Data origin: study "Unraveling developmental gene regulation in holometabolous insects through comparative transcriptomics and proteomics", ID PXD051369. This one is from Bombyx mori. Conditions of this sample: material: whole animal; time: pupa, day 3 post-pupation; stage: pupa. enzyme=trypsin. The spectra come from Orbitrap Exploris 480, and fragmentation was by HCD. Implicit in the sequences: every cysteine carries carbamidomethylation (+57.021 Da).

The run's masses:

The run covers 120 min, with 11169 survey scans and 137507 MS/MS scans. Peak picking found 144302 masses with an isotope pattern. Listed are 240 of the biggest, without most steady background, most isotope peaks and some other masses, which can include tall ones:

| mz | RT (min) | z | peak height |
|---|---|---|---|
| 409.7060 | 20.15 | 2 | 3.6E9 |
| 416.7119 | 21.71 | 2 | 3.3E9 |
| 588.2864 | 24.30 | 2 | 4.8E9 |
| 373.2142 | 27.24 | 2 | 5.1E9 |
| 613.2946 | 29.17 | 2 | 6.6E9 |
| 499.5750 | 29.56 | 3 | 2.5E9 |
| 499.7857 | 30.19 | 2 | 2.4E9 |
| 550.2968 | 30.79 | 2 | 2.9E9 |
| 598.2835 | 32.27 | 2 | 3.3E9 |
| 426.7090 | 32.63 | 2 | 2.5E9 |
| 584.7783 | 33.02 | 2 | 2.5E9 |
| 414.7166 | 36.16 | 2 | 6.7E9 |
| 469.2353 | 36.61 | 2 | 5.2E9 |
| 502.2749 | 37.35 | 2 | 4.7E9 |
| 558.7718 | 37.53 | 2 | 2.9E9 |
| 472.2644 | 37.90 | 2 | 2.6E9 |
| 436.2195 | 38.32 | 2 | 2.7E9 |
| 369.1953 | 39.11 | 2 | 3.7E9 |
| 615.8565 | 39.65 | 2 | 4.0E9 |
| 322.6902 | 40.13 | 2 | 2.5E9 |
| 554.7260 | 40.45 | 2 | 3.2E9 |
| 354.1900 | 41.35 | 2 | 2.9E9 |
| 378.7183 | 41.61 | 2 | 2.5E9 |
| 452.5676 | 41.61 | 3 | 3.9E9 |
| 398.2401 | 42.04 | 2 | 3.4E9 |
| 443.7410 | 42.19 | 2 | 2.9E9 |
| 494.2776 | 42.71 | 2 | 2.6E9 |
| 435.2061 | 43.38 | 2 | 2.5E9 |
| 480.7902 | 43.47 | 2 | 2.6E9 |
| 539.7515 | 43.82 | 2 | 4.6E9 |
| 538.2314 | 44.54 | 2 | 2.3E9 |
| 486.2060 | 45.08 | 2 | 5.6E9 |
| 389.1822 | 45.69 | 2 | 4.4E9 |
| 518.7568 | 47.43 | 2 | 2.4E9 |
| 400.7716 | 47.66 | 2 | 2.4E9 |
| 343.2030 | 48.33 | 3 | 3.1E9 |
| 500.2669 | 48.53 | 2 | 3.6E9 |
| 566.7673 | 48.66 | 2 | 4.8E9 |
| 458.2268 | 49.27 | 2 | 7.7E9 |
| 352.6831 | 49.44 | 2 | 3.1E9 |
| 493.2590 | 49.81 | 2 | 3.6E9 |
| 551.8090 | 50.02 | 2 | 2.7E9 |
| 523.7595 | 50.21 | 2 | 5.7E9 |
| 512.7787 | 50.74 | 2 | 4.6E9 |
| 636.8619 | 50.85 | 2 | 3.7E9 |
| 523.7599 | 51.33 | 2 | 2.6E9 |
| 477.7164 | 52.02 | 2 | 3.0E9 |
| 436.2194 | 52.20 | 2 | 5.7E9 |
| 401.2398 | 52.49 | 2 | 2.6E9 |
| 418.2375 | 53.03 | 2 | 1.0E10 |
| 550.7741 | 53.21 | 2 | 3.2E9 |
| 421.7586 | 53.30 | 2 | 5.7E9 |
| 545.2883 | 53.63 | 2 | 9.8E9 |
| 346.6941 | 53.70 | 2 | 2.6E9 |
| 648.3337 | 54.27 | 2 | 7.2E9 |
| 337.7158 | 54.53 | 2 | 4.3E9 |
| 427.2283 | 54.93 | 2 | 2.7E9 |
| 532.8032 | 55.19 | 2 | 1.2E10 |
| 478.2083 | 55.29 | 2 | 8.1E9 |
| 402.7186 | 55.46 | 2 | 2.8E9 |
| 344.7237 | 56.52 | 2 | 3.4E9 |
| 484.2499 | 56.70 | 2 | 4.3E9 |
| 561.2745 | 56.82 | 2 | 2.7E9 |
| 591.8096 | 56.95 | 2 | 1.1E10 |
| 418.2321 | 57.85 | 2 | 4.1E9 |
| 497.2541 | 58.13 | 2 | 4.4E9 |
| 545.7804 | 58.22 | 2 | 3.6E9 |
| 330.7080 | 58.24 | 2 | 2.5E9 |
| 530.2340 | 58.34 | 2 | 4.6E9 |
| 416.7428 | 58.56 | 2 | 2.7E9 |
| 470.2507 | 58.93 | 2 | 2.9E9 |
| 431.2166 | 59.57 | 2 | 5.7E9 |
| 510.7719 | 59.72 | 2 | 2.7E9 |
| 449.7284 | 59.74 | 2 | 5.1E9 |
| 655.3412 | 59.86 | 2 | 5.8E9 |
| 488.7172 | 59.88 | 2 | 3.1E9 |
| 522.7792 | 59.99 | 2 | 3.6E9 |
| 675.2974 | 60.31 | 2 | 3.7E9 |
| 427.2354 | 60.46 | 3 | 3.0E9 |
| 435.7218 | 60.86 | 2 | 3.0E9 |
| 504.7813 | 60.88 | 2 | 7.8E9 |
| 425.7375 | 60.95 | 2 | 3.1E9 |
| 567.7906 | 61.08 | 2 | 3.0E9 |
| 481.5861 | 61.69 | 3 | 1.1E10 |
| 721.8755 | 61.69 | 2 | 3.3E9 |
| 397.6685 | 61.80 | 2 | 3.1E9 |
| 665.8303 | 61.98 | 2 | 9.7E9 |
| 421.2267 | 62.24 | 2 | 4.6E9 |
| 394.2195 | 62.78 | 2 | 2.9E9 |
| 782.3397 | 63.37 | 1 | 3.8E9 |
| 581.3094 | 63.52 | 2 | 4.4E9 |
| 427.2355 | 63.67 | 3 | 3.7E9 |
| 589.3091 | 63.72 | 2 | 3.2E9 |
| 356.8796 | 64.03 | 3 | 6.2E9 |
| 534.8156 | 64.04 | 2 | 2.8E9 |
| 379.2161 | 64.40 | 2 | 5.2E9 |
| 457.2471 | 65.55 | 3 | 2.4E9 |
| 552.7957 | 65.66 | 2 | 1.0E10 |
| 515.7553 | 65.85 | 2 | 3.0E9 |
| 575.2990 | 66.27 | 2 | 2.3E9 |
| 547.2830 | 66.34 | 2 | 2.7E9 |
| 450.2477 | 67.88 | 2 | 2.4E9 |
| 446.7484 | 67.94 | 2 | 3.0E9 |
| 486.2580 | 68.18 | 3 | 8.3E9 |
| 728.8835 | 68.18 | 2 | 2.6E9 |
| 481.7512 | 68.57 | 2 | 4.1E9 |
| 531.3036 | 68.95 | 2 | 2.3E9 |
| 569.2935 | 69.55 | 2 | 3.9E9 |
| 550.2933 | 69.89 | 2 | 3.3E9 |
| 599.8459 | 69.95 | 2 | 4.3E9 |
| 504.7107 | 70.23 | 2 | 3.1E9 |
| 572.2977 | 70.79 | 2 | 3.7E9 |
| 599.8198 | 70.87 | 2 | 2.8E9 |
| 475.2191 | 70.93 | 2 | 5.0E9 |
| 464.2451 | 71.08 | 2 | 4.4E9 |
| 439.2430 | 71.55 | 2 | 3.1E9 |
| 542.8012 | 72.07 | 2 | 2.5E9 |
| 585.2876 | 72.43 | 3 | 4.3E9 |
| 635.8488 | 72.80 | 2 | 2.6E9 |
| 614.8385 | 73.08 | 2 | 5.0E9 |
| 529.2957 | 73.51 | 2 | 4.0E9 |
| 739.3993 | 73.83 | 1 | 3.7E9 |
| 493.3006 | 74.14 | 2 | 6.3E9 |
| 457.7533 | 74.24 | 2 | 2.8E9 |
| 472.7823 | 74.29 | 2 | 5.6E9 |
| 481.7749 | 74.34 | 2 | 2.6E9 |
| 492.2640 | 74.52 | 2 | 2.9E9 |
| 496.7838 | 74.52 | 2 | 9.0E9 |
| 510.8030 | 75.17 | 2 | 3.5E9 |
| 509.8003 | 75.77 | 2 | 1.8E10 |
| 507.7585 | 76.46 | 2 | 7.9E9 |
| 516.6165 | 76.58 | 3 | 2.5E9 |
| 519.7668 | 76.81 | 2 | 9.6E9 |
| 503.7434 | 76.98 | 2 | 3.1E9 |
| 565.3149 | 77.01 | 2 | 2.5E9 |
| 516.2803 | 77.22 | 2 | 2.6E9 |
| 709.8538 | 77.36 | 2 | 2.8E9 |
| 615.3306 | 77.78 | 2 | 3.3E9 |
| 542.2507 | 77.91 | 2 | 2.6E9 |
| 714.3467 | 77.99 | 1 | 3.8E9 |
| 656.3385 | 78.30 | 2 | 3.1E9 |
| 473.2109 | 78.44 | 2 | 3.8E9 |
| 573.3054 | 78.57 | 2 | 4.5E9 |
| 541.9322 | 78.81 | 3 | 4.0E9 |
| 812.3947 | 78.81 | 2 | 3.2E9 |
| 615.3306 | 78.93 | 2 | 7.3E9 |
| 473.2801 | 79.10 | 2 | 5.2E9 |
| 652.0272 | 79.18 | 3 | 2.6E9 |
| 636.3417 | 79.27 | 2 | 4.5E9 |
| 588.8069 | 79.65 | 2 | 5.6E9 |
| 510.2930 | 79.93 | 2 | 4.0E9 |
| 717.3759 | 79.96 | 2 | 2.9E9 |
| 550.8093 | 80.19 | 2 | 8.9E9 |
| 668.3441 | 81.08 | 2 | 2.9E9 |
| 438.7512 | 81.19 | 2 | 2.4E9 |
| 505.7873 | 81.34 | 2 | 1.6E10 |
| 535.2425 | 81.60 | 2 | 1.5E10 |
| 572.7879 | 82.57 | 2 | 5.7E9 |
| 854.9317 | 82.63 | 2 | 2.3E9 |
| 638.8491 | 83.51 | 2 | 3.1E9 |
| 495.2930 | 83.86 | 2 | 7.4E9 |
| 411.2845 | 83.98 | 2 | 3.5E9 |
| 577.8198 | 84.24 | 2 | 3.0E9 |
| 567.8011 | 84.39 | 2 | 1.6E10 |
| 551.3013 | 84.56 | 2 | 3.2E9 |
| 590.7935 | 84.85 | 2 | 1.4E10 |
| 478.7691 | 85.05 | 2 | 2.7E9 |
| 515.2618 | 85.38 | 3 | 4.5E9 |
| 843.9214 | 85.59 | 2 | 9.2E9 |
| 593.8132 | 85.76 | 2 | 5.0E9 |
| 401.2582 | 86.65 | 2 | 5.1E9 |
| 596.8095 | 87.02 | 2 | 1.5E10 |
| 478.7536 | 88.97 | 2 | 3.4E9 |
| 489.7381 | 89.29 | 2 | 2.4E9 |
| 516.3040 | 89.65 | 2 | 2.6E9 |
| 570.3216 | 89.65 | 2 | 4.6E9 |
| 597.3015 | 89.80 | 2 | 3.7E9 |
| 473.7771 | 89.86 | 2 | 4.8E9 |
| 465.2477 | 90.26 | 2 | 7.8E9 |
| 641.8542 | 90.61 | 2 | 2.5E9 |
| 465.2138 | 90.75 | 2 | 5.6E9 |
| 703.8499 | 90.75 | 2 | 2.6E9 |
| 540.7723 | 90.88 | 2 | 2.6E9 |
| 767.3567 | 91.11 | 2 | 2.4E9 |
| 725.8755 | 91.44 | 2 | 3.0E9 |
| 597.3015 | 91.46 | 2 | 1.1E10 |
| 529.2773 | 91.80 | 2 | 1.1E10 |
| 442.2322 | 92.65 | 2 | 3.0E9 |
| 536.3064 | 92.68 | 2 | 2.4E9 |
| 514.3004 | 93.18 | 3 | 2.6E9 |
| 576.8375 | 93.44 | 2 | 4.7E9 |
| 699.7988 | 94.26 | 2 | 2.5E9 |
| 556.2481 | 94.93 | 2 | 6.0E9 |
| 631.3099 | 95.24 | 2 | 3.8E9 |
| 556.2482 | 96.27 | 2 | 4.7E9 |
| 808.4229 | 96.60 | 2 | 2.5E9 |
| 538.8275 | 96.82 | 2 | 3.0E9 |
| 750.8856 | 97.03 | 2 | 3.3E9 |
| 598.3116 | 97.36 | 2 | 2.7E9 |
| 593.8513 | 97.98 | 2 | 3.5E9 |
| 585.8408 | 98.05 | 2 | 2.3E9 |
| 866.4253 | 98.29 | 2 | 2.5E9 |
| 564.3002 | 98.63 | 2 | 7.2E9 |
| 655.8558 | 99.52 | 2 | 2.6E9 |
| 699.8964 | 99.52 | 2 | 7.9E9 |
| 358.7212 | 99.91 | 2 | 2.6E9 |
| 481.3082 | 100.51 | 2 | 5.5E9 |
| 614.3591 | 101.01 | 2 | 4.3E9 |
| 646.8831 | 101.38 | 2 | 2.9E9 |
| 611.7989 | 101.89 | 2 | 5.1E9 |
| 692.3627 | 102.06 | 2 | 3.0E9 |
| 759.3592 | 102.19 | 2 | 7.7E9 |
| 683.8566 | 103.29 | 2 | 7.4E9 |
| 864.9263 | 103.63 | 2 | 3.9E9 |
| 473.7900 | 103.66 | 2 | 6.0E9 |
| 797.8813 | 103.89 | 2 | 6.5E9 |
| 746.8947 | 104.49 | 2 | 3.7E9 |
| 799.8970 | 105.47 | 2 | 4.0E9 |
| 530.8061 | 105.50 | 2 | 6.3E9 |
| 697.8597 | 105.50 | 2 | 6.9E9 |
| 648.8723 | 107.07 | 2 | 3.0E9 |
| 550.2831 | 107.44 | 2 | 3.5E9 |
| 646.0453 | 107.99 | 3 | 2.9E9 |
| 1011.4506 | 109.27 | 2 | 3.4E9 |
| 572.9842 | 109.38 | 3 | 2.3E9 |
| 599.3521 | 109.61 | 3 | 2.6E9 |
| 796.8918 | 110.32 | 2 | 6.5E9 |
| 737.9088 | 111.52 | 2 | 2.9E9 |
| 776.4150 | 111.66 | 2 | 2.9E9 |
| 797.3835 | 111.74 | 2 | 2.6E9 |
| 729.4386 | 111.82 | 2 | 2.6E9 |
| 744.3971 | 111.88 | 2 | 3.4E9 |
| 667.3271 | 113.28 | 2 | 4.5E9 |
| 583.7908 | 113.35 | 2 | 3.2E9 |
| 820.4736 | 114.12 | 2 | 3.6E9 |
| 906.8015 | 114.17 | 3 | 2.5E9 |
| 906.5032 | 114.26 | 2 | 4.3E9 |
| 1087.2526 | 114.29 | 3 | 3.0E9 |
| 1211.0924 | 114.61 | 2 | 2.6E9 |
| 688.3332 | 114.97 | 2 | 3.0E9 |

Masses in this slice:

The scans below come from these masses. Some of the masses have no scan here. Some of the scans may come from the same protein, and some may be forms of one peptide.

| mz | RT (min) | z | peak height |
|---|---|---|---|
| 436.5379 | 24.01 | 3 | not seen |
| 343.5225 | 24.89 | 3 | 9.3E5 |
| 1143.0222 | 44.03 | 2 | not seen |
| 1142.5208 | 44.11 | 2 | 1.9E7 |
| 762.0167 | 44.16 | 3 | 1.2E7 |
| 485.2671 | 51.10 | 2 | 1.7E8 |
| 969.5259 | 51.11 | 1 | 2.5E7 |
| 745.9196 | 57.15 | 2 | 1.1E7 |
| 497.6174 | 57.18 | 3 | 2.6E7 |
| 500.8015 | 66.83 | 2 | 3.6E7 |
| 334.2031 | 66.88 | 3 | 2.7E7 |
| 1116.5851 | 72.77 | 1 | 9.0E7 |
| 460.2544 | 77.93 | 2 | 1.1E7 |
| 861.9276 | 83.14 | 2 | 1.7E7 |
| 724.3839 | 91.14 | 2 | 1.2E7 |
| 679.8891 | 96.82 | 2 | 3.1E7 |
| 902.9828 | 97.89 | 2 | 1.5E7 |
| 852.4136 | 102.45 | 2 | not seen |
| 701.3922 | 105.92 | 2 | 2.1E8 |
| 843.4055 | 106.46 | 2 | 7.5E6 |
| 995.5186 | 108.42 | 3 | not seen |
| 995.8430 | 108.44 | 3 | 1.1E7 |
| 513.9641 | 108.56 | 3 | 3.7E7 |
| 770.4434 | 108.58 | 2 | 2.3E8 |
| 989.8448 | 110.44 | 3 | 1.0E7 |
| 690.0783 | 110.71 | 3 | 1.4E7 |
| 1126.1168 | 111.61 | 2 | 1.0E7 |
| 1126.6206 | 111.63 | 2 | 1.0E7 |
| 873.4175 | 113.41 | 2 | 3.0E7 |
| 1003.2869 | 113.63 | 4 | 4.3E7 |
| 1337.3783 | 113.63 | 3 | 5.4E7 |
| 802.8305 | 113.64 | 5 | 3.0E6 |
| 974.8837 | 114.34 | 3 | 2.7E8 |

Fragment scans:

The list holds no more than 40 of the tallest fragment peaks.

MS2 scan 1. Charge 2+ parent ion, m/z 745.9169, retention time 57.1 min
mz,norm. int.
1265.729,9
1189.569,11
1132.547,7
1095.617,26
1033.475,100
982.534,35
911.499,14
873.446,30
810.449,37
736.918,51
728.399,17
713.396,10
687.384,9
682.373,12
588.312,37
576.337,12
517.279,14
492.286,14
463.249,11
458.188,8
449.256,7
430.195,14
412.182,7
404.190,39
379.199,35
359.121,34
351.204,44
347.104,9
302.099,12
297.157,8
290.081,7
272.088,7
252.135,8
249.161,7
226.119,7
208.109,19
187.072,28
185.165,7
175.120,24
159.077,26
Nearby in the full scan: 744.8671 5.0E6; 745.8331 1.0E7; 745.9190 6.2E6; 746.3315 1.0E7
Assigned peaks: 208.109 is b2-H2O; 226.119 is b2; 297.157 is b3; 379.199 is b4-NH3; 449.256 is b9-H2O^2; 463.249 is y5; 492.286 is b5-NH3; 576.337 is y6; 713.396 is y7; 736.918 is p-H2O^2; 810.449 is y8; 911.499 is y9; 982.534 is y10; 1095.617 is y11; 1265.729 is y13
Rank 1: QPAVIATPHLGASTK (99%)

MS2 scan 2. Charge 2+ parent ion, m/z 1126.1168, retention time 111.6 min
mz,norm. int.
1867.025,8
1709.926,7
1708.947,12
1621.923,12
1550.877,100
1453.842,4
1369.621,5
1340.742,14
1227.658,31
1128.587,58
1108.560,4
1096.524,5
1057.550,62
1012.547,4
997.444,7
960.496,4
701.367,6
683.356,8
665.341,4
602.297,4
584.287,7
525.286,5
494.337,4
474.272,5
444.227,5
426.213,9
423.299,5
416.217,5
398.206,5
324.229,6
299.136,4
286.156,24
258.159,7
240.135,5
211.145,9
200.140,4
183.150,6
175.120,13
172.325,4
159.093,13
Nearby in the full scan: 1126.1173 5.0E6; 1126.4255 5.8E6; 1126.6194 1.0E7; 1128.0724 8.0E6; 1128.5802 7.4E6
Assigned peaks: 159.093 is imm W; 175.120 is y1; 183.150 is PL-CO internal; 211.145 is PL internal; 258.159 is a2; 286.156 is b2; 324.229 is PLL internal; 423.299 is PLLV internal; 444.227 is WVGT internal; 474.272 is y4; 494.337 is PLLVA internal; 525.286 is b5-H2O; 584.287 is PGGCLV internal; 683.356 is b7-H2O; 701.367 is b7; 960.496 is y9; 1057.550 is y10; 1128.587 is y11; 1227.658 is y12; 1340.742 is y13; 1550.877 is y15; 1621.923 is y16; 1708.947 is y17; 1867.025 is y19
Rank 1: VWVGTSAPLLVAPGGCLVAVER (99%)

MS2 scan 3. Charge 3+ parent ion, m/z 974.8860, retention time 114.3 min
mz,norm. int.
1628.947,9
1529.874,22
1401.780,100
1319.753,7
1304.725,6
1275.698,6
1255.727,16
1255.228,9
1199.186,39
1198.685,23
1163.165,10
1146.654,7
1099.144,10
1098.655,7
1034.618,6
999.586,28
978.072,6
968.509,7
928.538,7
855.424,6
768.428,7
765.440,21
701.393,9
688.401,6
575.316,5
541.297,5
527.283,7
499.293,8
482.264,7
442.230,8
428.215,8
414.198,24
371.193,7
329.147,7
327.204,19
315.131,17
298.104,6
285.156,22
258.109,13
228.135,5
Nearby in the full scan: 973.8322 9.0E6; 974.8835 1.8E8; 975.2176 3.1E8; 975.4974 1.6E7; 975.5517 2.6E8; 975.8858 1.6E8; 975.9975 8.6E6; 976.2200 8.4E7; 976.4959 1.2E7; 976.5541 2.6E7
Assigned peaks: 228.135 is NL internal; 258.109 is QE internal; 285.156 is b3; 315.131 is GQE internal; 327.204 is LVN internal; 329.147 is AEQ internal; 371.193 is QEI internal; 414.198 is b4; 428.215 is GQEI internal; 442.230 is QEIA internal; 499.293 is a5; 527.283 is b5; 575.316 is y5; 688.401 is y6; 701.393 is y13^2; 765.440 is y14^2; 855.424 is b8; 928.538 is y17^2; 968.509 is b9; 978.072 is y18^2; 999.586 is y9; 1034.618 is y19^2; 1146.654 is y10; 1163.165 is y21^2; 1198.685 is y22^2; 1199.186 is y22^2 isotope; 1255.228 is y23^2; 1255.727 is y23^2 isotope; 1304.725 is y12; 1319.753 is y24^2; 1401.780 is y13; 1529.874 is y14; 1628.947 is y15
Rank 1: VGQEIAEQLVNLVKPGTFPTLLAEVTR (99%)

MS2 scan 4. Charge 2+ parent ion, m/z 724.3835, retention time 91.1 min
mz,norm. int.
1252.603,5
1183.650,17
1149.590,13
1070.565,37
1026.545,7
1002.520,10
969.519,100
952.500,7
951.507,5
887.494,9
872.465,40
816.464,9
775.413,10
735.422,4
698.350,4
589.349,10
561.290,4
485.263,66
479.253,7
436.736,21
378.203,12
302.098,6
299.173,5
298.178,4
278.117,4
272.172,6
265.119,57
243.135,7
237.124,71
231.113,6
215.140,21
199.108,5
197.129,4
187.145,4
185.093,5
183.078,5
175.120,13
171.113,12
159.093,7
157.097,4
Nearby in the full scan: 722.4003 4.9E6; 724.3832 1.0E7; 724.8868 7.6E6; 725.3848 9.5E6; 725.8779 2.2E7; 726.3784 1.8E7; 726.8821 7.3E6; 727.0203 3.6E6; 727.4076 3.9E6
Assigned peaks: 171.113 is TP-CO internal; 175.120 is y1; 187.145 is IT-CO internal; 197.129 is IT-H2O internal; 199.108 is TP internal; 215.140 is IT internal; 237.124 is a2; 265.119 is b2; 272.172 is y2; 378.203 is b3; 436.736 is y8^2; 479.253 is b4; 485.263 is y9^2; 589.349 is y5; 775.413 is y7; 872.465 is y8; 951.507 is y9-H2O; 952.500 is y9-NH3; 969.519 is y9; 1070.565 is y10; 1183.650 is y11
Rank 1: TYITPPGEGFLPR (99%)

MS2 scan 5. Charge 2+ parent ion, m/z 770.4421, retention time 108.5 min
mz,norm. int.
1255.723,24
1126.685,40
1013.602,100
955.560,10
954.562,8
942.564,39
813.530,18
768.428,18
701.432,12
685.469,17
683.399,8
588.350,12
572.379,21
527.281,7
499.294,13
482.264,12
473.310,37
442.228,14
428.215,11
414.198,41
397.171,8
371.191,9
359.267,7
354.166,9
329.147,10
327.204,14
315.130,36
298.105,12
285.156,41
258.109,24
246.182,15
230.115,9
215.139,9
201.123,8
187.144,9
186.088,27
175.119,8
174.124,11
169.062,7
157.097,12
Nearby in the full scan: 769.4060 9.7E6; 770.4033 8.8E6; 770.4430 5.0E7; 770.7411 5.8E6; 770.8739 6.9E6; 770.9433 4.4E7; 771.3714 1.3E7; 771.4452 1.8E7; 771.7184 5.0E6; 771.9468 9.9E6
Compared with scan 3, this peptide measures about 1382.77 Da lighter. Recurring here: scan 3's b3, b4 and b5. Moved by the same mass: scan 3's y15 to 246.182 (y2 here).
Assigned peaks: 157.097 is b2; 186.088 is GQ internal; 230.115 is QE-CO internal; 246.182 is y2; 258.109 is QE internal; 285.156 is b3; 315.130 is GQE internal; 327.204 is LVN internal; 329.147 is AEQ internal; 359.267 is y3; 371.191 is QEI internal; 397.171 is b4-NH3; 414.198 is b4; 428.215 is GQEI internal; 442.228 is QEIA internal; 473.310 is y4; 527.281 is b5; 572.379 is y5; 683.399 is y12-H2O^2; 685.469 is y6; 813.530 is y7; 942.564 is y8; 1013.602 is y9; 1126.685 is y10; 1255.723 is y11
Rank 1: VGQEIAEQLVNLVK (99%)

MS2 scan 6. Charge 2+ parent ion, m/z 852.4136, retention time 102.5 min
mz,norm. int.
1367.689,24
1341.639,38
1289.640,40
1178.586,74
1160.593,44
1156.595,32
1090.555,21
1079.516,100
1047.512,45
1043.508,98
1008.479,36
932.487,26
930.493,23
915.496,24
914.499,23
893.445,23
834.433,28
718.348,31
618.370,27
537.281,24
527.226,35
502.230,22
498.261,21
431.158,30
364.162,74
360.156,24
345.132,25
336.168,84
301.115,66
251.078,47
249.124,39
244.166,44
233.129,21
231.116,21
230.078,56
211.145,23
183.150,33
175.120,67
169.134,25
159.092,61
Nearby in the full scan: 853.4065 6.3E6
Assigned peaks: 249.124 is a2; 431.158 is b4-H2O; 498.261 is y4; 1043.508 is y9; 1156.595 is y10
Rank 1: EFDGVLPFDSVTYSK (60%)

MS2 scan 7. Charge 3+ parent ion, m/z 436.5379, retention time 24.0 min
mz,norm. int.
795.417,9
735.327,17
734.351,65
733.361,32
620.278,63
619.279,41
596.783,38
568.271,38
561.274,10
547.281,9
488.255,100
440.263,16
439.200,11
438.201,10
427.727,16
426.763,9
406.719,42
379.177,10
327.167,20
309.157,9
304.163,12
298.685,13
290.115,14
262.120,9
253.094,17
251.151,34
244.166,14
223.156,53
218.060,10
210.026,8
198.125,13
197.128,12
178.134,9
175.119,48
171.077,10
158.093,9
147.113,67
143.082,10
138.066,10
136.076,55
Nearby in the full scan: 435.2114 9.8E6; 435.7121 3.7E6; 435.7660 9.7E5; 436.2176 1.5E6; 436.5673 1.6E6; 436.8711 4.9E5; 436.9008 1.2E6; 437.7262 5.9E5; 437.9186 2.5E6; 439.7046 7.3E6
Assigned peaks: 136.076 is imm Y; 158.093 is y1-NH3; 175.119 is y1; 298.685 is y5^2; 406.719 is y7^2; 440.263 is y4; 488.255 is y8^2; 568.271 is y9^2; 596.783 is y10^2; 795.417 is y7-NH3
Rank 1: GGGCYSERPAPR isolated at M+1 (99%)

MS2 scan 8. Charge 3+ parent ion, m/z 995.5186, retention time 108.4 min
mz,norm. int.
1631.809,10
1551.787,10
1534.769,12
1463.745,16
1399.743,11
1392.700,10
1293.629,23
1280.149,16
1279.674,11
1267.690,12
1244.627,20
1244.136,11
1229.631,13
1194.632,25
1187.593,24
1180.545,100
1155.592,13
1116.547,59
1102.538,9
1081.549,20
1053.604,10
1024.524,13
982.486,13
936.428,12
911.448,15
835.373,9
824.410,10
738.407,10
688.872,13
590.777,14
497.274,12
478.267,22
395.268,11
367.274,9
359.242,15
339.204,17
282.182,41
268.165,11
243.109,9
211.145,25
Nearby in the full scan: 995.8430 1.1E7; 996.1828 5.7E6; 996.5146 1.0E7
Assigned peaks: 282.182 is APL internal; 395.268 is PLAI internal; 497.274 is b6; 590.777 is y11^2; 835.373 is y8; 936.428 is y9; 1102.538 is y21^2; 1116.547 is y11-CH4SO; 1155.592 is y23-CH4SO^2; 1180.545 is y11; 1187.593 is y23^2; 1229.631 is y12-CH4SO; 1244.136 is y24^2; 1244.627 is y24^2 isotope; 1293.629 is y12; 1392.700 is y13; 1399.743 is y14-CH4SO; 1463.745 is y14; 1534.769 is y15
Rank 1: GSAPLAIGLSITACHAAVIPFTGSSM(ox)NPAR isolated at M+1 (85%)

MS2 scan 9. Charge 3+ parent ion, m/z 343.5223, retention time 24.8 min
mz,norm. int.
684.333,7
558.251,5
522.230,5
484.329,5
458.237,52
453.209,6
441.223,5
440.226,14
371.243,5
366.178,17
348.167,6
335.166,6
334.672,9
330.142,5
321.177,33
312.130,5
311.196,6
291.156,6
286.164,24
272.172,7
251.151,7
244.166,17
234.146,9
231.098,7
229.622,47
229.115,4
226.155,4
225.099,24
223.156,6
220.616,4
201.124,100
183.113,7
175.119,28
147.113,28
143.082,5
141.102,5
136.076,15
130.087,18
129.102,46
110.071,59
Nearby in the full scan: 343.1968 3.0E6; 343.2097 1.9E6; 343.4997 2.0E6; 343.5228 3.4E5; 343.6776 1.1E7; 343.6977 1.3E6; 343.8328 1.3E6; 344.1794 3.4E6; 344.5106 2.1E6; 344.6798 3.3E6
Assigned peaks: 110.071 is imm H; 175.119 is y1; 223.156 is a2; 251.151 is b2; 291.156 is b5^2; 334.672 is b6^2; 453.209 is b4
Rank 1: HLSDKSVSR (60%)

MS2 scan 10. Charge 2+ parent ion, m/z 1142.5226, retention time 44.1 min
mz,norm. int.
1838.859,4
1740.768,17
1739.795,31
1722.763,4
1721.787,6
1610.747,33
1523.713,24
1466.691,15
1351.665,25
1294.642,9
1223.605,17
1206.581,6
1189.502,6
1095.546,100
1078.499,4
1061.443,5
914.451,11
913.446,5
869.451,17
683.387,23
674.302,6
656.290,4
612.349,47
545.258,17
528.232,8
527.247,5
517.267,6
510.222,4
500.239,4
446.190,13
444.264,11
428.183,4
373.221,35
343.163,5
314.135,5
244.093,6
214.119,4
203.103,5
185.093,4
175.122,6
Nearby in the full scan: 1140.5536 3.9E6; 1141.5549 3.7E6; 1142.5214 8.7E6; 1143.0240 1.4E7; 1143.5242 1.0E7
Assigned peaks: 175.122 is y1; 185.093 is b2-H2O; 203.103 is b2; 214.119 is NV internal; 244.093 is EN internal; 314.135 is b3-H2O; 343.163 is ENV internal; 373.221 is y3; 428.183 is b4-H2O; 446.190 is b4; 517.267 is a5; 527.247 is b5-H2O; 528.232 is b5-NH3; 545.258 is b5; 612.349 is y6; 656.290 is b6-H2O; 674.302 is b6; 683.387 is y7; 869.451 is y9; 1061.443 is b11; 1095.546 is y11; 1189.502 is b12; 1206.581 is y12-NH3; 1223.605 is y12; 1294.642 is y13; 1351.665 is y14; 1466.691 is y15; 1523.713 is y16; 1610.747 is y17; 1721.787 is y18-H2O; 1722.763 is y18-NH3; 1739.795 is y18; 1838.859 is y19
Rank 1: TTENVESGN(deam)GAQPEGEAPAAPTR (99%)

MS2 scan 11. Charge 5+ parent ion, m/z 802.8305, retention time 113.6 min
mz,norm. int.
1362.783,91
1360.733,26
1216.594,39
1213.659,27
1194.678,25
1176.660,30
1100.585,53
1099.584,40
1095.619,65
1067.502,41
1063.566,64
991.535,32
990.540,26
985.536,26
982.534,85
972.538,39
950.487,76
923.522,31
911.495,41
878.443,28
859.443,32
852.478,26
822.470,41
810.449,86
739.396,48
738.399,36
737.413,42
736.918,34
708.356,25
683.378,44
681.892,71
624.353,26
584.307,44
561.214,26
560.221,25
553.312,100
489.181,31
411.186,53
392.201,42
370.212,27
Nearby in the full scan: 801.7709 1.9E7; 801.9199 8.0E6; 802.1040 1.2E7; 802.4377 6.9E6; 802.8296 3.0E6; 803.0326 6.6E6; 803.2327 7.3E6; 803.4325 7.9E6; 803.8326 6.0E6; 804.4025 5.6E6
Compared with scan 1, this peptide measures about 2519.30 Da heavier. The peaks in common include scan 1's y8, y9, y10 and y11.
Assigned peaks: 370.212 is IQQ internal; 411.186 is PPTD internal; 584.307 is b7; 624.353 is y13-H2O^2; 681.892 is y14^2; 683.378 is b8; 736.918 is y15-H2O^2; 737.413 is y15-NH3^2; 810.449 is y8; 911.495 is y9; 982.534 is y10; 1095.619 is y11; 1176.660 is y12-H2O; 1194.678 is y12; 1216.594 is b12; 1362.783 is y14
Rank 1: VGGAALDVFEQEPPTDPVTLEIIQQPAVIATPHLGASTK (60%)

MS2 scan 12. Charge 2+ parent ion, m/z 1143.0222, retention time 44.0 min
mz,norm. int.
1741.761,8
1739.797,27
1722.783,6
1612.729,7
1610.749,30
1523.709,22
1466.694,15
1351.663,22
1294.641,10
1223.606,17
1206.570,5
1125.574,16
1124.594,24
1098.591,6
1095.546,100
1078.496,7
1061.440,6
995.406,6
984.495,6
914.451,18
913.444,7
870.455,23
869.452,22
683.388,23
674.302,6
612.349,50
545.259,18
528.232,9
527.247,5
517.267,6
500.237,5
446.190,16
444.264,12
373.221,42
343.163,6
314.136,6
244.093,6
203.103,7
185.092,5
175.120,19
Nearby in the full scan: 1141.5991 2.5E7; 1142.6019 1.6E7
Assigned peaks: 175.120 is y1; 185.092 is b2-H2O; 203.103 is b2; 244.093 is EN internal; 314.136 is b3-H2O; 343.163 is ENV internal; 373.221 is y3; 446.190 is b4; 517.267 is a5; 527.247 is b5-H2O; 528.232 is b5-NH3; 545.259 is b5; 612.349 is y6; 674.302 is b6; 683.388 is y7; 869.452 is y9; 870.455 is y9 isotope; 1061.440 is b11; 1095.546 is y11; 1206.570 is y12-NH3; 1223.606 is y12; 1294.641 is y13; 1351.663 is y14; 1466.694 is y15; 1523.709 is y16; 1610.749 is y17; 1739.797 is y18
Rank 1: TTENVESGN(deam)GAQPEGEAPAAPTR isolated at M+1 (90%)

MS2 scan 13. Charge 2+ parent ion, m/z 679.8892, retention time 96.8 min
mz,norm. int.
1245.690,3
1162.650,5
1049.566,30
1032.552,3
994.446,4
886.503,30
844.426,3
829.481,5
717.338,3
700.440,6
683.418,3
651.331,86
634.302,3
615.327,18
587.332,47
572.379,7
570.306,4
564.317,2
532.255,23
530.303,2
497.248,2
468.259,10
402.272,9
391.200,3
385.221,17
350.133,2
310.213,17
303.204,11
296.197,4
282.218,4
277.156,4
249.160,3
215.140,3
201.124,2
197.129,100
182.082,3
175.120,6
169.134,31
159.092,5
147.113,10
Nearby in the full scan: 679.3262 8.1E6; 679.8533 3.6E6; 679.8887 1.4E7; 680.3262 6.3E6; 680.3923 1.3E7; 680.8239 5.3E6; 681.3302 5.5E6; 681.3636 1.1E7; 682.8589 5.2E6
Assigned peaks: none
Rank 1: none found

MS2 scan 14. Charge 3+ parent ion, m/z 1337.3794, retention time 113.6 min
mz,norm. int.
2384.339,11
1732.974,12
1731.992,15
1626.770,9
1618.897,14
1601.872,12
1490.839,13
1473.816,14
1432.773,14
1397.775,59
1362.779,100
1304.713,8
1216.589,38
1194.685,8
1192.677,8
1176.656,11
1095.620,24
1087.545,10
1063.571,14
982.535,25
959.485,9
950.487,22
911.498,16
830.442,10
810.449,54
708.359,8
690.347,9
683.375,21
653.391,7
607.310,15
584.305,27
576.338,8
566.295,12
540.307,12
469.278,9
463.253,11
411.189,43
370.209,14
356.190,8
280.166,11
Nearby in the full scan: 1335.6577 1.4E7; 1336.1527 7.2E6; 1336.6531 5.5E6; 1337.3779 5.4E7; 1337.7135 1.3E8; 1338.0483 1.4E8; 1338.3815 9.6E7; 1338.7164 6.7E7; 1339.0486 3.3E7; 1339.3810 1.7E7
Relative to scan 1, this peptide measures about 2519.30 Da heavier. The peaks in common include scan 1's y5, y6, y8, y9, y10 and y11.
Assigned peaks: 356.190 is b5; 370.209 is IQQ internal; 411.189 is PPTD internal; 463.253 is y5; 469.278 is b6; 540.307 is PVTLE internal; 566.295 is b7-H2O; 576.338 is y6; 584.305 is b7; 607.310 is PPTDPV internal; 653.391 is PVTLEI internal; 683.375 is b8; 810.449 is y8; 830.442 is b9; 911.498 is y9; 959.485 is b10; 982.535 is y10; 1087.545 is b11; 1095.620 is y11; 1192.677 is y23^2; 1194.685 is y12; 1216.589 is b12; 1362.779 is y14; 1397.775 is y27^2; 1473.816 is y15-NH3; 1490.839 is y15; 1601.872 is y16-NH3; 1618.897 is y16; 1626.770 is b16; 1731.992 is y17
Rank 1: VGGAALDVFEQEPPTDPVTLEIIQQPAVIATPHLGASTK (99%)

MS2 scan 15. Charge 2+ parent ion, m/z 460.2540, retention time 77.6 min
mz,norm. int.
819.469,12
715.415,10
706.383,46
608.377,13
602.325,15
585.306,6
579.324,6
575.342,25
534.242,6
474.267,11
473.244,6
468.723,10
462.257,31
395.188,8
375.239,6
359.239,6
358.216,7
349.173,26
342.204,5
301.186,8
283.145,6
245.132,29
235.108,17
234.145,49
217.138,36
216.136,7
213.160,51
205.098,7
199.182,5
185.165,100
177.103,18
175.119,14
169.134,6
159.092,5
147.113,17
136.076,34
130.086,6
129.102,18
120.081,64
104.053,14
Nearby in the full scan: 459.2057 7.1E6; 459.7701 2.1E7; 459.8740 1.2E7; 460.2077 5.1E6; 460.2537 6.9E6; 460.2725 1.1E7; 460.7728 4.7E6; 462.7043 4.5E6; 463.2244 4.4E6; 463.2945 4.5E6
Assigned peaks: 120.081 is imm F; 175.119 is y1; 177.103 is a2; 205.098 is b2; 359.239 is y3; 474.267 is y4; 585.306 is y5-NH3; 602.325 is y5; 715.415 is y6
Rank 1: GFLQDALR (99%)
Apparently also in the isolation window: VLMILDSK (2+), giving 147.113 is y1; 213.160 is b2; 234.145 is y2; 349.173 is y3; 462.257 is y4; 575.342 is y5; 706.383 is y6; 819.469 is y7

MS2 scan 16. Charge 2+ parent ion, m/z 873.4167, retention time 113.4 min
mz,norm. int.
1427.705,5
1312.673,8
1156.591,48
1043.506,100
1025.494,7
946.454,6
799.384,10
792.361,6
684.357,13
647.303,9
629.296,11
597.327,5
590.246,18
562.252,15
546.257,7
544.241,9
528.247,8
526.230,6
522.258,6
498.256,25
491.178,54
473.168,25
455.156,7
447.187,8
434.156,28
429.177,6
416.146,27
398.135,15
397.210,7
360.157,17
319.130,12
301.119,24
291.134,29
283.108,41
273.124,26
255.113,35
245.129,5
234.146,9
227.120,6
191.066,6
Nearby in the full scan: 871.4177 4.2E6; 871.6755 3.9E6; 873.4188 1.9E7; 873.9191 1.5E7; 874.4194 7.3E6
Assigned peaks: 234.146 is y2; 245.129 is PF internal; 291.134 is a2; 301.119 is b2-H2O; 319.130 is b2; 360.157 is PFD internal; 397.210 is y3; 416.146 is b3-H2O; 434.156 is b3; 447.187 is PFDS internal; 473.168 is b4-H2O; 491.178 is b4; 498.256 is y4; 522.258 is y9^2; 546.257 is PFDSV internal; 562.252 is a5; 590.246 is b5; 597.327 is y5; 647.303 is PFDSVT internal; 684.357 is y6; 799.384 is y7; 946.454 is y8; 1025.494 is y9-H2O; 1043.506 is y9; 1156.591 is y10; 1312.673 is y12; 1427.705 is y13
Rank 1: (ac)-EFDGVLPFDSVTYSK (85%)

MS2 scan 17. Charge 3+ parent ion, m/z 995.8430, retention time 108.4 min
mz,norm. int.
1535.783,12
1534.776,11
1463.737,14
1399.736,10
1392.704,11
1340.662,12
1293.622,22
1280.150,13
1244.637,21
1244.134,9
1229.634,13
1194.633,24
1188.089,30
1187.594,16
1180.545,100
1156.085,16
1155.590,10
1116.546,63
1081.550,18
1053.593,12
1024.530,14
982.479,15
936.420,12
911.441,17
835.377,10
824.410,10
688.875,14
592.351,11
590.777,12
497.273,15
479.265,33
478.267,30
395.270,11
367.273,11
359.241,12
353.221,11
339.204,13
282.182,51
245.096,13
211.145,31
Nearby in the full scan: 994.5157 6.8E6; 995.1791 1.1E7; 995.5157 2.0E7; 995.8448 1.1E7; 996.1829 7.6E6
Assigned peaks: 282.182 is APL internal; 353.221 is APLA internal; 395.270 is PLAI internal; 479.265 is b6-H2O; 497.273 is b6; 590.777 is y11^2; 592.351 is b7-H2O; 835.377 is y8; 936.420 is y9; 1116.546 is y11-CH4SO; 1155.590 is y23-CH4SO^2; 1156.085 is y23-CH4SO^2 isotope; 1180.545 is y11; 1187.594 is y23^2; 1188.089 is y23^2 isotope; 1229.634 is y12-CH4SO; 1244.134 is y24^2; 1244.637 is y24^2 isotope; 1293.622 is y12; 1392.704 is y13; 1399.736 is y14-CH4SO; 1463.737 is y14; 1534.776 is y15; 1535.783 is y15 isotope
Rank 1: GSAPLAIGLSITACHAAVIPFTGSSM(ox)NPAR isolated at M+2 (85%)

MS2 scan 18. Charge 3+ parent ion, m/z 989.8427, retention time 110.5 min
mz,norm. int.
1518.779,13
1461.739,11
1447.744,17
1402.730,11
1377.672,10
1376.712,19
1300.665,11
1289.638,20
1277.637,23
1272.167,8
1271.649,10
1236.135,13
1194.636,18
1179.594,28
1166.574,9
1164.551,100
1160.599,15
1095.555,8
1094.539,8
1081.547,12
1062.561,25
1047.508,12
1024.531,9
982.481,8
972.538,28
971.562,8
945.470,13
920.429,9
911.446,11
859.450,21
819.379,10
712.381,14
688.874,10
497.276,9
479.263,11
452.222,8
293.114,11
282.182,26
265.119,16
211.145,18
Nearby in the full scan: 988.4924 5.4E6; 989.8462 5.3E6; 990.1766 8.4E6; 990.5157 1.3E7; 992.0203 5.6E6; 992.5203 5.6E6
Assigned peaks: 211.145 is PL internal; 282.182 is APL internal; 479.263 is b6-H2O; 497.276 is b6; 819.379 is y8; 920.429 is y9; 1094.539 is y21^2; 1164.551 is y11; 1179.594 is y23^2; 1236.135 is y24^2; 1271.649 is y25^2; 1277.637 is y12; 1376.712 is y13; 1447.744 is y14; 1518.779 is y15
Rank 1: GSAPLAIGLSITACHAAVIPFTGSSMNPAR (90%)
Apparently also in the isolation window: EFNDALELDTIVNASGDR (2+), giving 1047.508 is y10; 1160.599 is y11; 1289.638 is y12; 1402.730 is y13

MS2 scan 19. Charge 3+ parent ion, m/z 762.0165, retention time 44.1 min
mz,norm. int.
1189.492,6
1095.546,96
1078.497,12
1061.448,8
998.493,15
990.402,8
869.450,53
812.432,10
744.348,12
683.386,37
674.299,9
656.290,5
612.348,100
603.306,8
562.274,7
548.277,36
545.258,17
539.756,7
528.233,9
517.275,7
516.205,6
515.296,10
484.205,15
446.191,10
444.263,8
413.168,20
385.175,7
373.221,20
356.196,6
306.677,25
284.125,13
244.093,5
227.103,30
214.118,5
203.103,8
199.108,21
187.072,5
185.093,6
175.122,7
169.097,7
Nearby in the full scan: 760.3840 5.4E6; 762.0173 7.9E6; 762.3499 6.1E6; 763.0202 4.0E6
The same neutral mass as scan 10, at another charge and at about the same time. Shared peaks include that scan's b11, b12, y1, y3, y6, y7, y9 and y11.
Assigned peaks: 169.097 is AP internal; 175.122 is y1; 185.093 is b2-H2O; 187.072 is EG internal; 199.108 is PT internal; 203.103 is b2; 214.118 is y4-NH3^2; 227.103 is PE internal; 244.093 is EN internal; 284.125 is PEG internal; 306.677 is y6^2; 356.196 is y3-NH3; 373.221 is y3; 413.168 is PEGE internal; 444.263 is y4; 446.191 is b4; 484.205 is PEGEA internal; 515.296 is y5; 528.233 is b5-NH3; 539.756 is y11-NH3^2; 545.258 is b5; 548.277 is y11^2; 603.306 is y12-H2O^2; 612.348 is y6; 656.290 is b6-H2O; 674.299 is b6; 683.386 is y7; 812.432 is y8; 869.450 is y9; 990.402 is b10; 998.493 is y10; 1061.448 is b11; 1095.546 is y11; 1189.492 is b12
Rank 1: TTENVESGN(deam)GAQPEGEAPAAPTR (90%)

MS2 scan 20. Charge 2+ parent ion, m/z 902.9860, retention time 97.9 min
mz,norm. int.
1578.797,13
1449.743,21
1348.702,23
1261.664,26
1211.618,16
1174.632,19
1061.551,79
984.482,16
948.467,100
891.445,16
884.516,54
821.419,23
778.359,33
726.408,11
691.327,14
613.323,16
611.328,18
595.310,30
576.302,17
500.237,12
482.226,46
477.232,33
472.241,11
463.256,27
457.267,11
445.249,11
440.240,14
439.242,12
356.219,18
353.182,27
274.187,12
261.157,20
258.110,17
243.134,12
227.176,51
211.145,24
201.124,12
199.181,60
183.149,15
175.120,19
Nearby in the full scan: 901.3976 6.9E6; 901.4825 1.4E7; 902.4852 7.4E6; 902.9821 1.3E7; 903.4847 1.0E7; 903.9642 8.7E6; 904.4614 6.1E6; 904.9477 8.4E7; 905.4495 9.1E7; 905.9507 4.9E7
Assigned peaks: 199.181 is a2; 201.124 is SI internal; 227.176 is b2; 243.134 is LE internal; 261.157 is y2; 356.219 is b3; 457.267 is b4; 477.232 is y4; 576.302 is y5; 613.323 is b6-H2O; 691.327 is y6; 726.408 is b7-H2O; 778.359 is y7; 891.445 is y8; 948.467 is y9; 1061.551 is y10; 1174.632 is y11; 1261.664 is y12; 1348.702 is y13; 1449.743 is y14; 1578.797 is y15
Rank 1: LLETSSIIGLSDVTDNK (99%)

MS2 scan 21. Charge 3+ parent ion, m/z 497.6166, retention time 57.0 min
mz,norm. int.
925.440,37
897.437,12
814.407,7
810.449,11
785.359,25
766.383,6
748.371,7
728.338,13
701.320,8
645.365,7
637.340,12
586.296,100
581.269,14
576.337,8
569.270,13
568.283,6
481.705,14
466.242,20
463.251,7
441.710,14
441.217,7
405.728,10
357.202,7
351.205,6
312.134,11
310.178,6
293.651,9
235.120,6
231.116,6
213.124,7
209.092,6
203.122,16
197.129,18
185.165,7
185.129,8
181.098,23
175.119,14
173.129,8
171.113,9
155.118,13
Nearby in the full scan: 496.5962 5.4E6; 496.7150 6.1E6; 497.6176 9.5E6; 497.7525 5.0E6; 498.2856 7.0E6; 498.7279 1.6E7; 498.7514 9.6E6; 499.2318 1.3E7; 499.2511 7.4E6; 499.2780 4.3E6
Same neutral mass as scan 1, in a different charge state and at about the same time. Shared peaks include that scan's y5, y6 and y8.
Assigned peaks: 209.092 is b2-NH3; 357.202 is y7^2; 405.728 is y8^2; 463.251 is y5; 576.337 is y6; 810.449 is y8
Rank 1: QPAVIATPHLGASTK (85%)

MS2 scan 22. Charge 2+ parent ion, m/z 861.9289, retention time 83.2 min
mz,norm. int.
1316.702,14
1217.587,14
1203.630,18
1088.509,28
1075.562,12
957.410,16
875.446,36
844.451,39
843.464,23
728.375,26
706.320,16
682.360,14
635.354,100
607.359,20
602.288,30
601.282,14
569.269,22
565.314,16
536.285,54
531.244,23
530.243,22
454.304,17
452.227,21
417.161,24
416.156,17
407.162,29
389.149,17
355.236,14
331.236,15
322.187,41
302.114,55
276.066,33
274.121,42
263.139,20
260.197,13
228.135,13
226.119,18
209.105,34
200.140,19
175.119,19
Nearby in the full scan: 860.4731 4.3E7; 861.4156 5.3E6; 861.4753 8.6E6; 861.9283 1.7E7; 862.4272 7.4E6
Assigned peaks: 209.105 is b2; 322.187 is b3; 389.149 is y3-H2O; 407.162 is y3; 530.243 is QQLC internal; 536.285 is b5; 569.269 is PQSQQ internal; 607.359 is a6; 635.354 is b6; 682.360 is PQSQQL internal; 1075.562 is b10; 1088.509 is y9; 1316.702 is b12
Rank 1: AHLVDVPQSQQLCDI (99%)

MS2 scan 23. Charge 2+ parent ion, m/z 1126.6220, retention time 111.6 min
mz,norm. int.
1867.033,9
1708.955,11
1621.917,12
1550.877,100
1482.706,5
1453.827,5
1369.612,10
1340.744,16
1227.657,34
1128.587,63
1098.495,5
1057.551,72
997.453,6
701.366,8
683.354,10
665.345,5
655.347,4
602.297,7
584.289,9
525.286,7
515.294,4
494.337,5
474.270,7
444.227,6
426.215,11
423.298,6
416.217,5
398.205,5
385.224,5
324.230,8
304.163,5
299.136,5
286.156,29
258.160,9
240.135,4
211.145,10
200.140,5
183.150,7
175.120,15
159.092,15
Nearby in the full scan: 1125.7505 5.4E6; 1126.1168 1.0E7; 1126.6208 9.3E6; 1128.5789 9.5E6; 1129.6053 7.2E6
Assigned peaks: 159.092 is imm W; 175.120 is y1; 183.150 is PL-CO internal; 211.145 is PL internal; 258.160 is a2; 286.156 is b2; 304.163 is y2; 324.230 is PLL internal; 385.224 is b3; 423.298 is PLLV internal; 444.227 is WVGT internal; 474.270 is y4; 494.337 is PLLVA internal; 525.286 is b5-H2O; 584.289 is PGGCLV internal; 683.354 is b7-H2O; 701.366 is b7; 1057.551 is y10; 1128.587 is y11; 1227.657 is y12; 1340.744 is y13; 1453.827 is y14; 1550.877 is y15; 1621.917 is y16; 1708.955 is y17; 1867.033 is y19
Rank 1: VWVGTSAPLLVAPGGCLVAVER isolated at M+1 (99%)

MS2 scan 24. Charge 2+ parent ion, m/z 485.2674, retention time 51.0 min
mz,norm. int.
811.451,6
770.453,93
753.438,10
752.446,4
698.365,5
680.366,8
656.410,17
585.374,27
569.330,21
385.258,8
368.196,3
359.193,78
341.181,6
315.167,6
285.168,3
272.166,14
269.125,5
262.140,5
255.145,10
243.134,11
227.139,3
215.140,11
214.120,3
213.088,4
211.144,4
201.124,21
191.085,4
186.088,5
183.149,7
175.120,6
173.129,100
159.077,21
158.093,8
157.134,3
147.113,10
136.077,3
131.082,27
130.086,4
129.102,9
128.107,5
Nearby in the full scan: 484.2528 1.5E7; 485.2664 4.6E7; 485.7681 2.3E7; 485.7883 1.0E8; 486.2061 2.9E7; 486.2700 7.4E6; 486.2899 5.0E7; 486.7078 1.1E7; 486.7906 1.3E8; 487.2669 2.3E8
Assigned peaks: 129.102 is y1-H2O; 130.086 is y1-NH3; 131.082 is a2; 147.113 is y1; 159.077 is b2; 262.140 is y2; 285.168 is y5^2; 341.181 is y3-H2O; 359.193 is y3; 569.330 is y5; 680.366 is y6-H2O; 811.451 is y7
Rank 1: SALEPIPDK (99%)

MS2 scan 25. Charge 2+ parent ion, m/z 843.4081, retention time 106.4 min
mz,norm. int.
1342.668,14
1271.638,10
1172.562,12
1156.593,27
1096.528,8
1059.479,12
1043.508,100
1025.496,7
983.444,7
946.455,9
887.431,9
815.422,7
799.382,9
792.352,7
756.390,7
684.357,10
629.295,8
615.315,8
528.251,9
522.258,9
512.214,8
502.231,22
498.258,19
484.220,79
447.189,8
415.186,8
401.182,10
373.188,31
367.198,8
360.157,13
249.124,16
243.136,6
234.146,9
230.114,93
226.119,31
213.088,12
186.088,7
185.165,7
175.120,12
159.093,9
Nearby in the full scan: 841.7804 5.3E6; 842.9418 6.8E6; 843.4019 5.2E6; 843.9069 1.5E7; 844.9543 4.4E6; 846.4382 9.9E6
Against scan 16, the neutral mass is about 60.02 Da lighter. Recurring here: that scan's y2, y4, y6, y7, y8, y9, y9^2 and y10.
Assigned peaks: 234.146 is y2; 249.124 is a2; 360.157 is PFD internal; 367.198 is D(-h2o)GVL internal; 401.182 is FD(-h2o)GV internal; 447.189 is PFDS internal; 498.258 is y4; 512.214 is b5-H2O; 522.258 is y9^2; 684.357 is y6; 799.382 is y7; 887.431 is b8; 946.455 is y8; 1025.496 is y9-H2O; 1043.508 is y9; 1156.593 is y10
Rank 1: EFD(-h2o)GVLPFDSVTYSK (60%); E(-h2o)FDGVLPFDSVTYSK (25%)

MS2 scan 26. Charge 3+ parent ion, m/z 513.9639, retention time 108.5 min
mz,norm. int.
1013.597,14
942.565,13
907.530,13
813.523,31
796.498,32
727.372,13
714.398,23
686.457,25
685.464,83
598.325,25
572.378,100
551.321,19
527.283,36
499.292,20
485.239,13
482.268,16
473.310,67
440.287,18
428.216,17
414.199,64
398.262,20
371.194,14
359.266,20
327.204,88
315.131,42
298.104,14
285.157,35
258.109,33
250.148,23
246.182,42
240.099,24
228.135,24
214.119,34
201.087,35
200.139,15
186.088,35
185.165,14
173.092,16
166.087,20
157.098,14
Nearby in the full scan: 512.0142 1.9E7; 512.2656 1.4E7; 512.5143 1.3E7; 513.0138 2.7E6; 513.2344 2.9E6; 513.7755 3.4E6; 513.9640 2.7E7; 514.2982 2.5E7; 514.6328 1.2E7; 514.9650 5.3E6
The same neutral mass as scan 5, in a different charge state and at about the same time. Shared peaks include that scan's y2, y3, y4, y5, y6, y7, y8 and y9.
Assigned peaks: 157.098 is b2; 173.092 is AE-CO internal; 186.088 is GQ internal; 200.139 is NL-CO internal; 201.087 is AE internal; 214.119 is VN internal; 228.135 is NL internal; 240.099 is QE-H2O internal; 246.182 is y2; 258.109 is QE internal; 285.157 is b3; 315.131 is GQE internal; 327.204 is LVN internal; 359.266 is y3; 371.194 is QEI internal; 414.199 is b4; 428.216 is GQEI internal; 440.287 is LVNL internal; 473.310 is y4; 499.292 is a5; 527.283 is b5; 572.378 is y5; 598.325 is b6; 685.464 is y6; 727.372 is b7; 796.498 is y7-NH3; 813.523 is y7; 942.565 is y8; 1013.597 is y9
Rank 1: VGQEIAEQLVNLVK (99%)

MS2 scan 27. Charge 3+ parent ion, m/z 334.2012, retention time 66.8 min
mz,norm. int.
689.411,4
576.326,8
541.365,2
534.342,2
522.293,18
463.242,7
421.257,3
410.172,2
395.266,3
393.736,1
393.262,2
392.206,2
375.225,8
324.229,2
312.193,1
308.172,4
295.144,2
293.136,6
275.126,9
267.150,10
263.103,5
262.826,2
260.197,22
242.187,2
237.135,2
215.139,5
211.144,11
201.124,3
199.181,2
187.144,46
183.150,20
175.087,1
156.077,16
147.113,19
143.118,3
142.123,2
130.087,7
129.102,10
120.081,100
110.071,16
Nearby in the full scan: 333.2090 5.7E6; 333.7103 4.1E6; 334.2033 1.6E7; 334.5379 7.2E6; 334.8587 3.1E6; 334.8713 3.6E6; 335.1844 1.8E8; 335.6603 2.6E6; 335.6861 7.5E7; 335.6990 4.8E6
Assigned peaks: 110.071 is imm H; 156.077 is y1; 187.144 is a2; 215.139 is b2; 262.826 is y7^3; 275.126 is y2-H2O; 293.136 is y2; 308.172 is AVH internal; 312.193 is b3; 324.229 is LPL internal; 392.206 is y3; 393.736 is y7^2; 395.266 is PLIA internal; 421.257 is IAVH internal; 463.242 is y4; 576.326 is y5; 689.411 is y6
Rank 1: TLPLIAVHH (90%)

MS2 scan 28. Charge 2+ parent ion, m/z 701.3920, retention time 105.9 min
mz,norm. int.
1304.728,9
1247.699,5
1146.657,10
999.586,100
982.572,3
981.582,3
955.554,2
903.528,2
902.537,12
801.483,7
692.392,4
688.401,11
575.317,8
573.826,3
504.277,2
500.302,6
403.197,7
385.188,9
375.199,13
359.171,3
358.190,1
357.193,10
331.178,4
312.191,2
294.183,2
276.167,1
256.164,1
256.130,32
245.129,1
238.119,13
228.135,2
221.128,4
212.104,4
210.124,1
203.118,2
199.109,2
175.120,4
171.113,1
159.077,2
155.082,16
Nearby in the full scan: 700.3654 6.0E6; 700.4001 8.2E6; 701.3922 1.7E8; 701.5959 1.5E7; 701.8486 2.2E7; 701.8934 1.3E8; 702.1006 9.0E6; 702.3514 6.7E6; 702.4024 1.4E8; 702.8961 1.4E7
Against scan 3, this peptide measures about 1520.87 Da lighter. Shared peaks include that scan's y5, y6, y9, y10 and y12.
Assigned peaks: 155.082 is b2; 159.077 is GT internal; 171.113 is PT-CO internal; 175.120 is y1; 199.109 is PT internal; 228.135 is a3; 238.119 is b3-H2O; 245.129 is FP internal; 256.130 is b3; 276.167 is y2; 294.183 is PTL-H2O internal; 312.191 is PTL internal; 385.188 is b4-H2O; 403.197 is b4; 500.302 is y9^2; 504.277 is y4; 573.826 is y10^2; 575.317 is y5; 688.401 is y6; 692.392 is p-H2O^2; 801.483 is y7; 902.537 is y8; 981.582 is y9-H2O; 982.572 is y9-NH3; 999.586 is y9; 1146.657 is y10; 1247.699 is y11; 1304.728 is y12
Rank 1: PGTFPTLLAEVTR (99%)

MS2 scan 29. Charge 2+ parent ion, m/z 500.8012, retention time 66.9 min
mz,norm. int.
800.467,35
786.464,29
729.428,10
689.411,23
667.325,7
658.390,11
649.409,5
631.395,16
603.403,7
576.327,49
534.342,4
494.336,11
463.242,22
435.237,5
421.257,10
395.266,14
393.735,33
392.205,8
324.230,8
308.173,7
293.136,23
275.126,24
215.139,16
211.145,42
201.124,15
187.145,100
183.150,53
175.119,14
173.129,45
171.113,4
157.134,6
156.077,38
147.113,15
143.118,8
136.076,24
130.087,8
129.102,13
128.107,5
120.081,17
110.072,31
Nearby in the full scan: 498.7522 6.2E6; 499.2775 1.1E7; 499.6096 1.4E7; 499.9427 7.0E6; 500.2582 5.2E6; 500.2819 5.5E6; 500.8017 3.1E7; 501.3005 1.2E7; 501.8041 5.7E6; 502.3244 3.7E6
The same neutral mass as scan 27, at another charge and at about the same time. Shared peaks include scan 27's b2, y1, y2, y3, y4, y5, y6 and y7^2.
Assigned peaks: 110.072 is imm H; 143.118 is AV-CO internal; 156.077 is y1; 171.113 is AV internal; 183.150 is LP-CO internal; 187.145 is a2; 211.145 is LP internal; 215.139 is b2; 275.126 is y2-H2O; 293.136 is y2; 308.173 is AVH internal; 324.230 is LPL internal; 392.205 is y3; 393.735 is y7^2; 395.266 is PLIA internal; 421.257 is IAVH internal; 463.242 is y4; 494.336 is PLIAV internal; 576.327 is y5; 631.395 is PLIAVH internal; 689.411 is y6; 786.464 is y7
Rank 1: TLPLIAVHH (99%)

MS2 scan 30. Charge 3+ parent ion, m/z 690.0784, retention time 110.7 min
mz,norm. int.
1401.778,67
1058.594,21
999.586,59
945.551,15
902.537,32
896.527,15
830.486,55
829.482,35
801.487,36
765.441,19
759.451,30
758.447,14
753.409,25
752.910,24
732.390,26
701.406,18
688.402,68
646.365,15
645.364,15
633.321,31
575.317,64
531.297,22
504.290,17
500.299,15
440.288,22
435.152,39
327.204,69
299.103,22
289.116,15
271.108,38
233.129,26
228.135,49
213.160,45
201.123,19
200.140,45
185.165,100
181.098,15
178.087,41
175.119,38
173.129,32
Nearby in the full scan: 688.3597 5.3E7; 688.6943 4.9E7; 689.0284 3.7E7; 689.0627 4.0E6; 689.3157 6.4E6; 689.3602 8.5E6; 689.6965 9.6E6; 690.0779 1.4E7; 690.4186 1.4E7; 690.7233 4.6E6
Relative to scan 28, the neutral mass is about 666.44 Da heavier. Recurring here: that scan's y1, y5, y6, y7, y8, y9 and y9^2.
Assigned peaks: 173.129 is VT-CO internal; 175.119 is y1; 185.165 is a2; 200.140 is NL-CO internal; 201.123 is VT internal; 213.160 is b2; 228.135 is NL internal; 327.204 is b3; 440.288 is b4; 500.299 is y9^2; 575.317 is y5; 688.402 is y6; 765.441 is y14^2; 801.487 is y7; 902.537 is y8; 999.586 is y9; 1401.778 is y13
Rank 1: LVNLVKPGTFPTLLAEVTR (99%)

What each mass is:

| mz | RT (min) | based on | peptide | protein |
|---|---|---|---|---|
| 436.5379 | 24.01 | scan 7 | GGGCYSERPAPR isolated at M+1 | BMP and activin membrane-bound inhibitor homolog (A0A8R2AKM3) |
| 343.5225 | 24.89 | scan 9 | HLSDKSVSR (uncertain) | Tumor necrosis factor alpha-induced protein 8-like protein (A0A8R2DLP5), if the peptide is right |
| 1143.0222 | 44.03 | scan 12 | TTENVESGN(deam)GAQPEGEAPAAPTR isolated at M+1 | Aquaporin AQPAe.a (A0A8R2G926) |
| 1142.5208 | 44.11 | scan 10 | TTENVESGN(deam)GAQPEGEAPAAPTR | Aquaporin AQPAe.a (A0A8R2G926) |
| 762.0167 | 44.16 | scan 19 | TTENVESGN(deam)GAQPEGEAPAAPTR | Aquaporin AQPAe.a (A0A8R2G926) |
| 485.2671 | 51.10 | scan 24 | SALEPIPDK | Uncharacterized protein (A0A8R1WL49) |
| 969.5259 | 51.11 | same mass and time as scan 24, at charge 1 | SALEPIPDK | Uncharacterized protein (A0A8R1WL49) |
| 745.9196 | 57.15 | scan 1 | QPAVIATPHLGASTK | bmphgdh |
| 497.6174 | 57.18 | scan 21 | QPAVIATPHLGASTK | bmphgdh |
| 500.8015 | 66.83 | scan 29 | TLPLIAVHH | Cuticle protein (A0A8R1WJT6) |
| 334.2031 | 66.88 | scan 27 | TLPLIAVHH | Cuticle protein (A0A8R1WJT6) |
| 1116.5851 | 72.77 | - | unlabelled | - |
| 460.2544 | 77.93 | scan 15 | GFLQDALR | Tumor necrosis factor alpha-induced protein 8-like protein (A0A8R2DLP5) |
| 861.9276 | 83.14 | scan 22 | AHLVDVPQSQQLCDI | BMP and activin membrane-bound inhibitor homolog (A0A8R2AKM3) |
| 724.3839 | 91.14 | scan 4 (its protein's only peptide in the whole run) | TYITPPGEGFLPR | N(6)-L-threonylcarbamoyladenine synthase (A0A8R1WLD0) (rests on one peptide) |
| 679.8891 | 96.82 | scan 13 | unlabelled | - |
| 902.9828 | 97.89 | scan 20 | LLETSSIIGLSDVTDNK | Aquaporin AQPAe.a (A0A8R2G926) |
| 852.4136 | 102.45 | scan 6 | EFDGVLPFDSVTYSK (uncertain) | Uncharacterized protein (A0A8R1WL49), if the peptide is right |
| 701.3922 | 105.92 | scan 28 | PGTFPTLLAEVTR | bmphgdh |
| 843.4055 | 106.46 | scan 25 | EFD(-h2o)GVLPFDSVTYSK (site uncertain) | Uncharacterized protein (A0A8R1WL49) |
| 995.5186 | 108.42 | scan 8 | GSAPLAIGLSITACHAAVIPFTGSSM(ox)NPAR isolated at M+1 | Aquaporin AQPAe.a (A0A8R2G926) |
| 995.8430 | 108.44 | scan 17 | GSAPLAIGLSITACHAAVIPFTGSSM(ox)NPAR isolated at M+2 | Aquaporin AQPAe.a (A0A8R2G926) |
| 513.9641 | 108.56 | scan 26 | VGQEIAEQLVNLVK | bmphgdh |
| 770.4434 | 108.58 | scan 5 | VGQEIAEQLVNLVK | bmphgdh |
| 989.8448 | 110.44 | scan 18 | GSAPLAIGLSITACHAAVIPFTGSSMNPAR | Aquaporin AQPAe.a (A0A8R2G926) |
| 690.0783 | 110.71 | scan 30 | LVNLVKPGTFPTLLAEVTR | bmphgdh |
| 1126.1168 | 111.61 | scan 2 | VWVGTSAPLLVAPGGCLVAVER | BMP and activin membrane-bound inhibitor homolog (A0A8R2AKM3) |
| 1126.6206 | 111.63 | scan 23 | VWVGTSAPLLVAPGGCLVAVER isolated at M+1 | BMP and activin membrane-bound inhibitor homolog (A0A8R2AKM3) |
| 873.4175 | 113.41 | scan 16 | (ac)-EFDGVLPFDSVTYSK | Uncharacterized protein (A0A8R1WL49) |
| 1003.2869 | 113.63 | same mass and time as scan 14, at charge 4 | VGGAALDVFEQEPPTDPVTLEIIQQPAVIATPHLGASTK | bmphgdh |
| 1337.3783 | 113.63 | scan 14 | VGGAALDVFEQEPPTDPVTLEIIQQPAVIATPHLGASTK | bmphgdh |
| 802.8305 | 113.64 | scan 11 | VGGAALDVFEQEPPTDPVTLEIIQQPAVIATPHLGASTK (uncertain) | bmphgdh, if the peptide is right |
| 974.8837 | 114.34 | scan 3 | VGQEIAEQLVNLVKPGTFPTLLAEVTR | bmphgdh |

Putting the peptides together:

- Scans 1, 3, 5, 14, 21, 26, 28 and 30: 6 peptides of D-3-phosphoglycerate dehydrogenase (bmphgdh, H9JRZ9). These scans cover residues 358-396 and 402-428 of its 432 residues. Scan 11 may belong here too.
- Scans 2, 7, 22 and 23: 3 peptides of BMP and activin membrane-bound inhibitor homolog (A0A8R2AKM3). These scans cover residues 66-77 and 219-255 of its 256 residues.
- Scans 8, 10, 12, 17, 18, 19 and 20: 3 peptides of Aquaporin AQPAe.a (692464, A0A8R2G926). These scans cover residues 5-27, 30-46 and 198-227 of its 276 residues.
- Scans 16, 24 and 25: 2 peptides of Uncharacterized protein (A0A8R1WL49). These scans cover residues 22-30 and 41-55 of its 100 residues. Scan 6 may belong here too.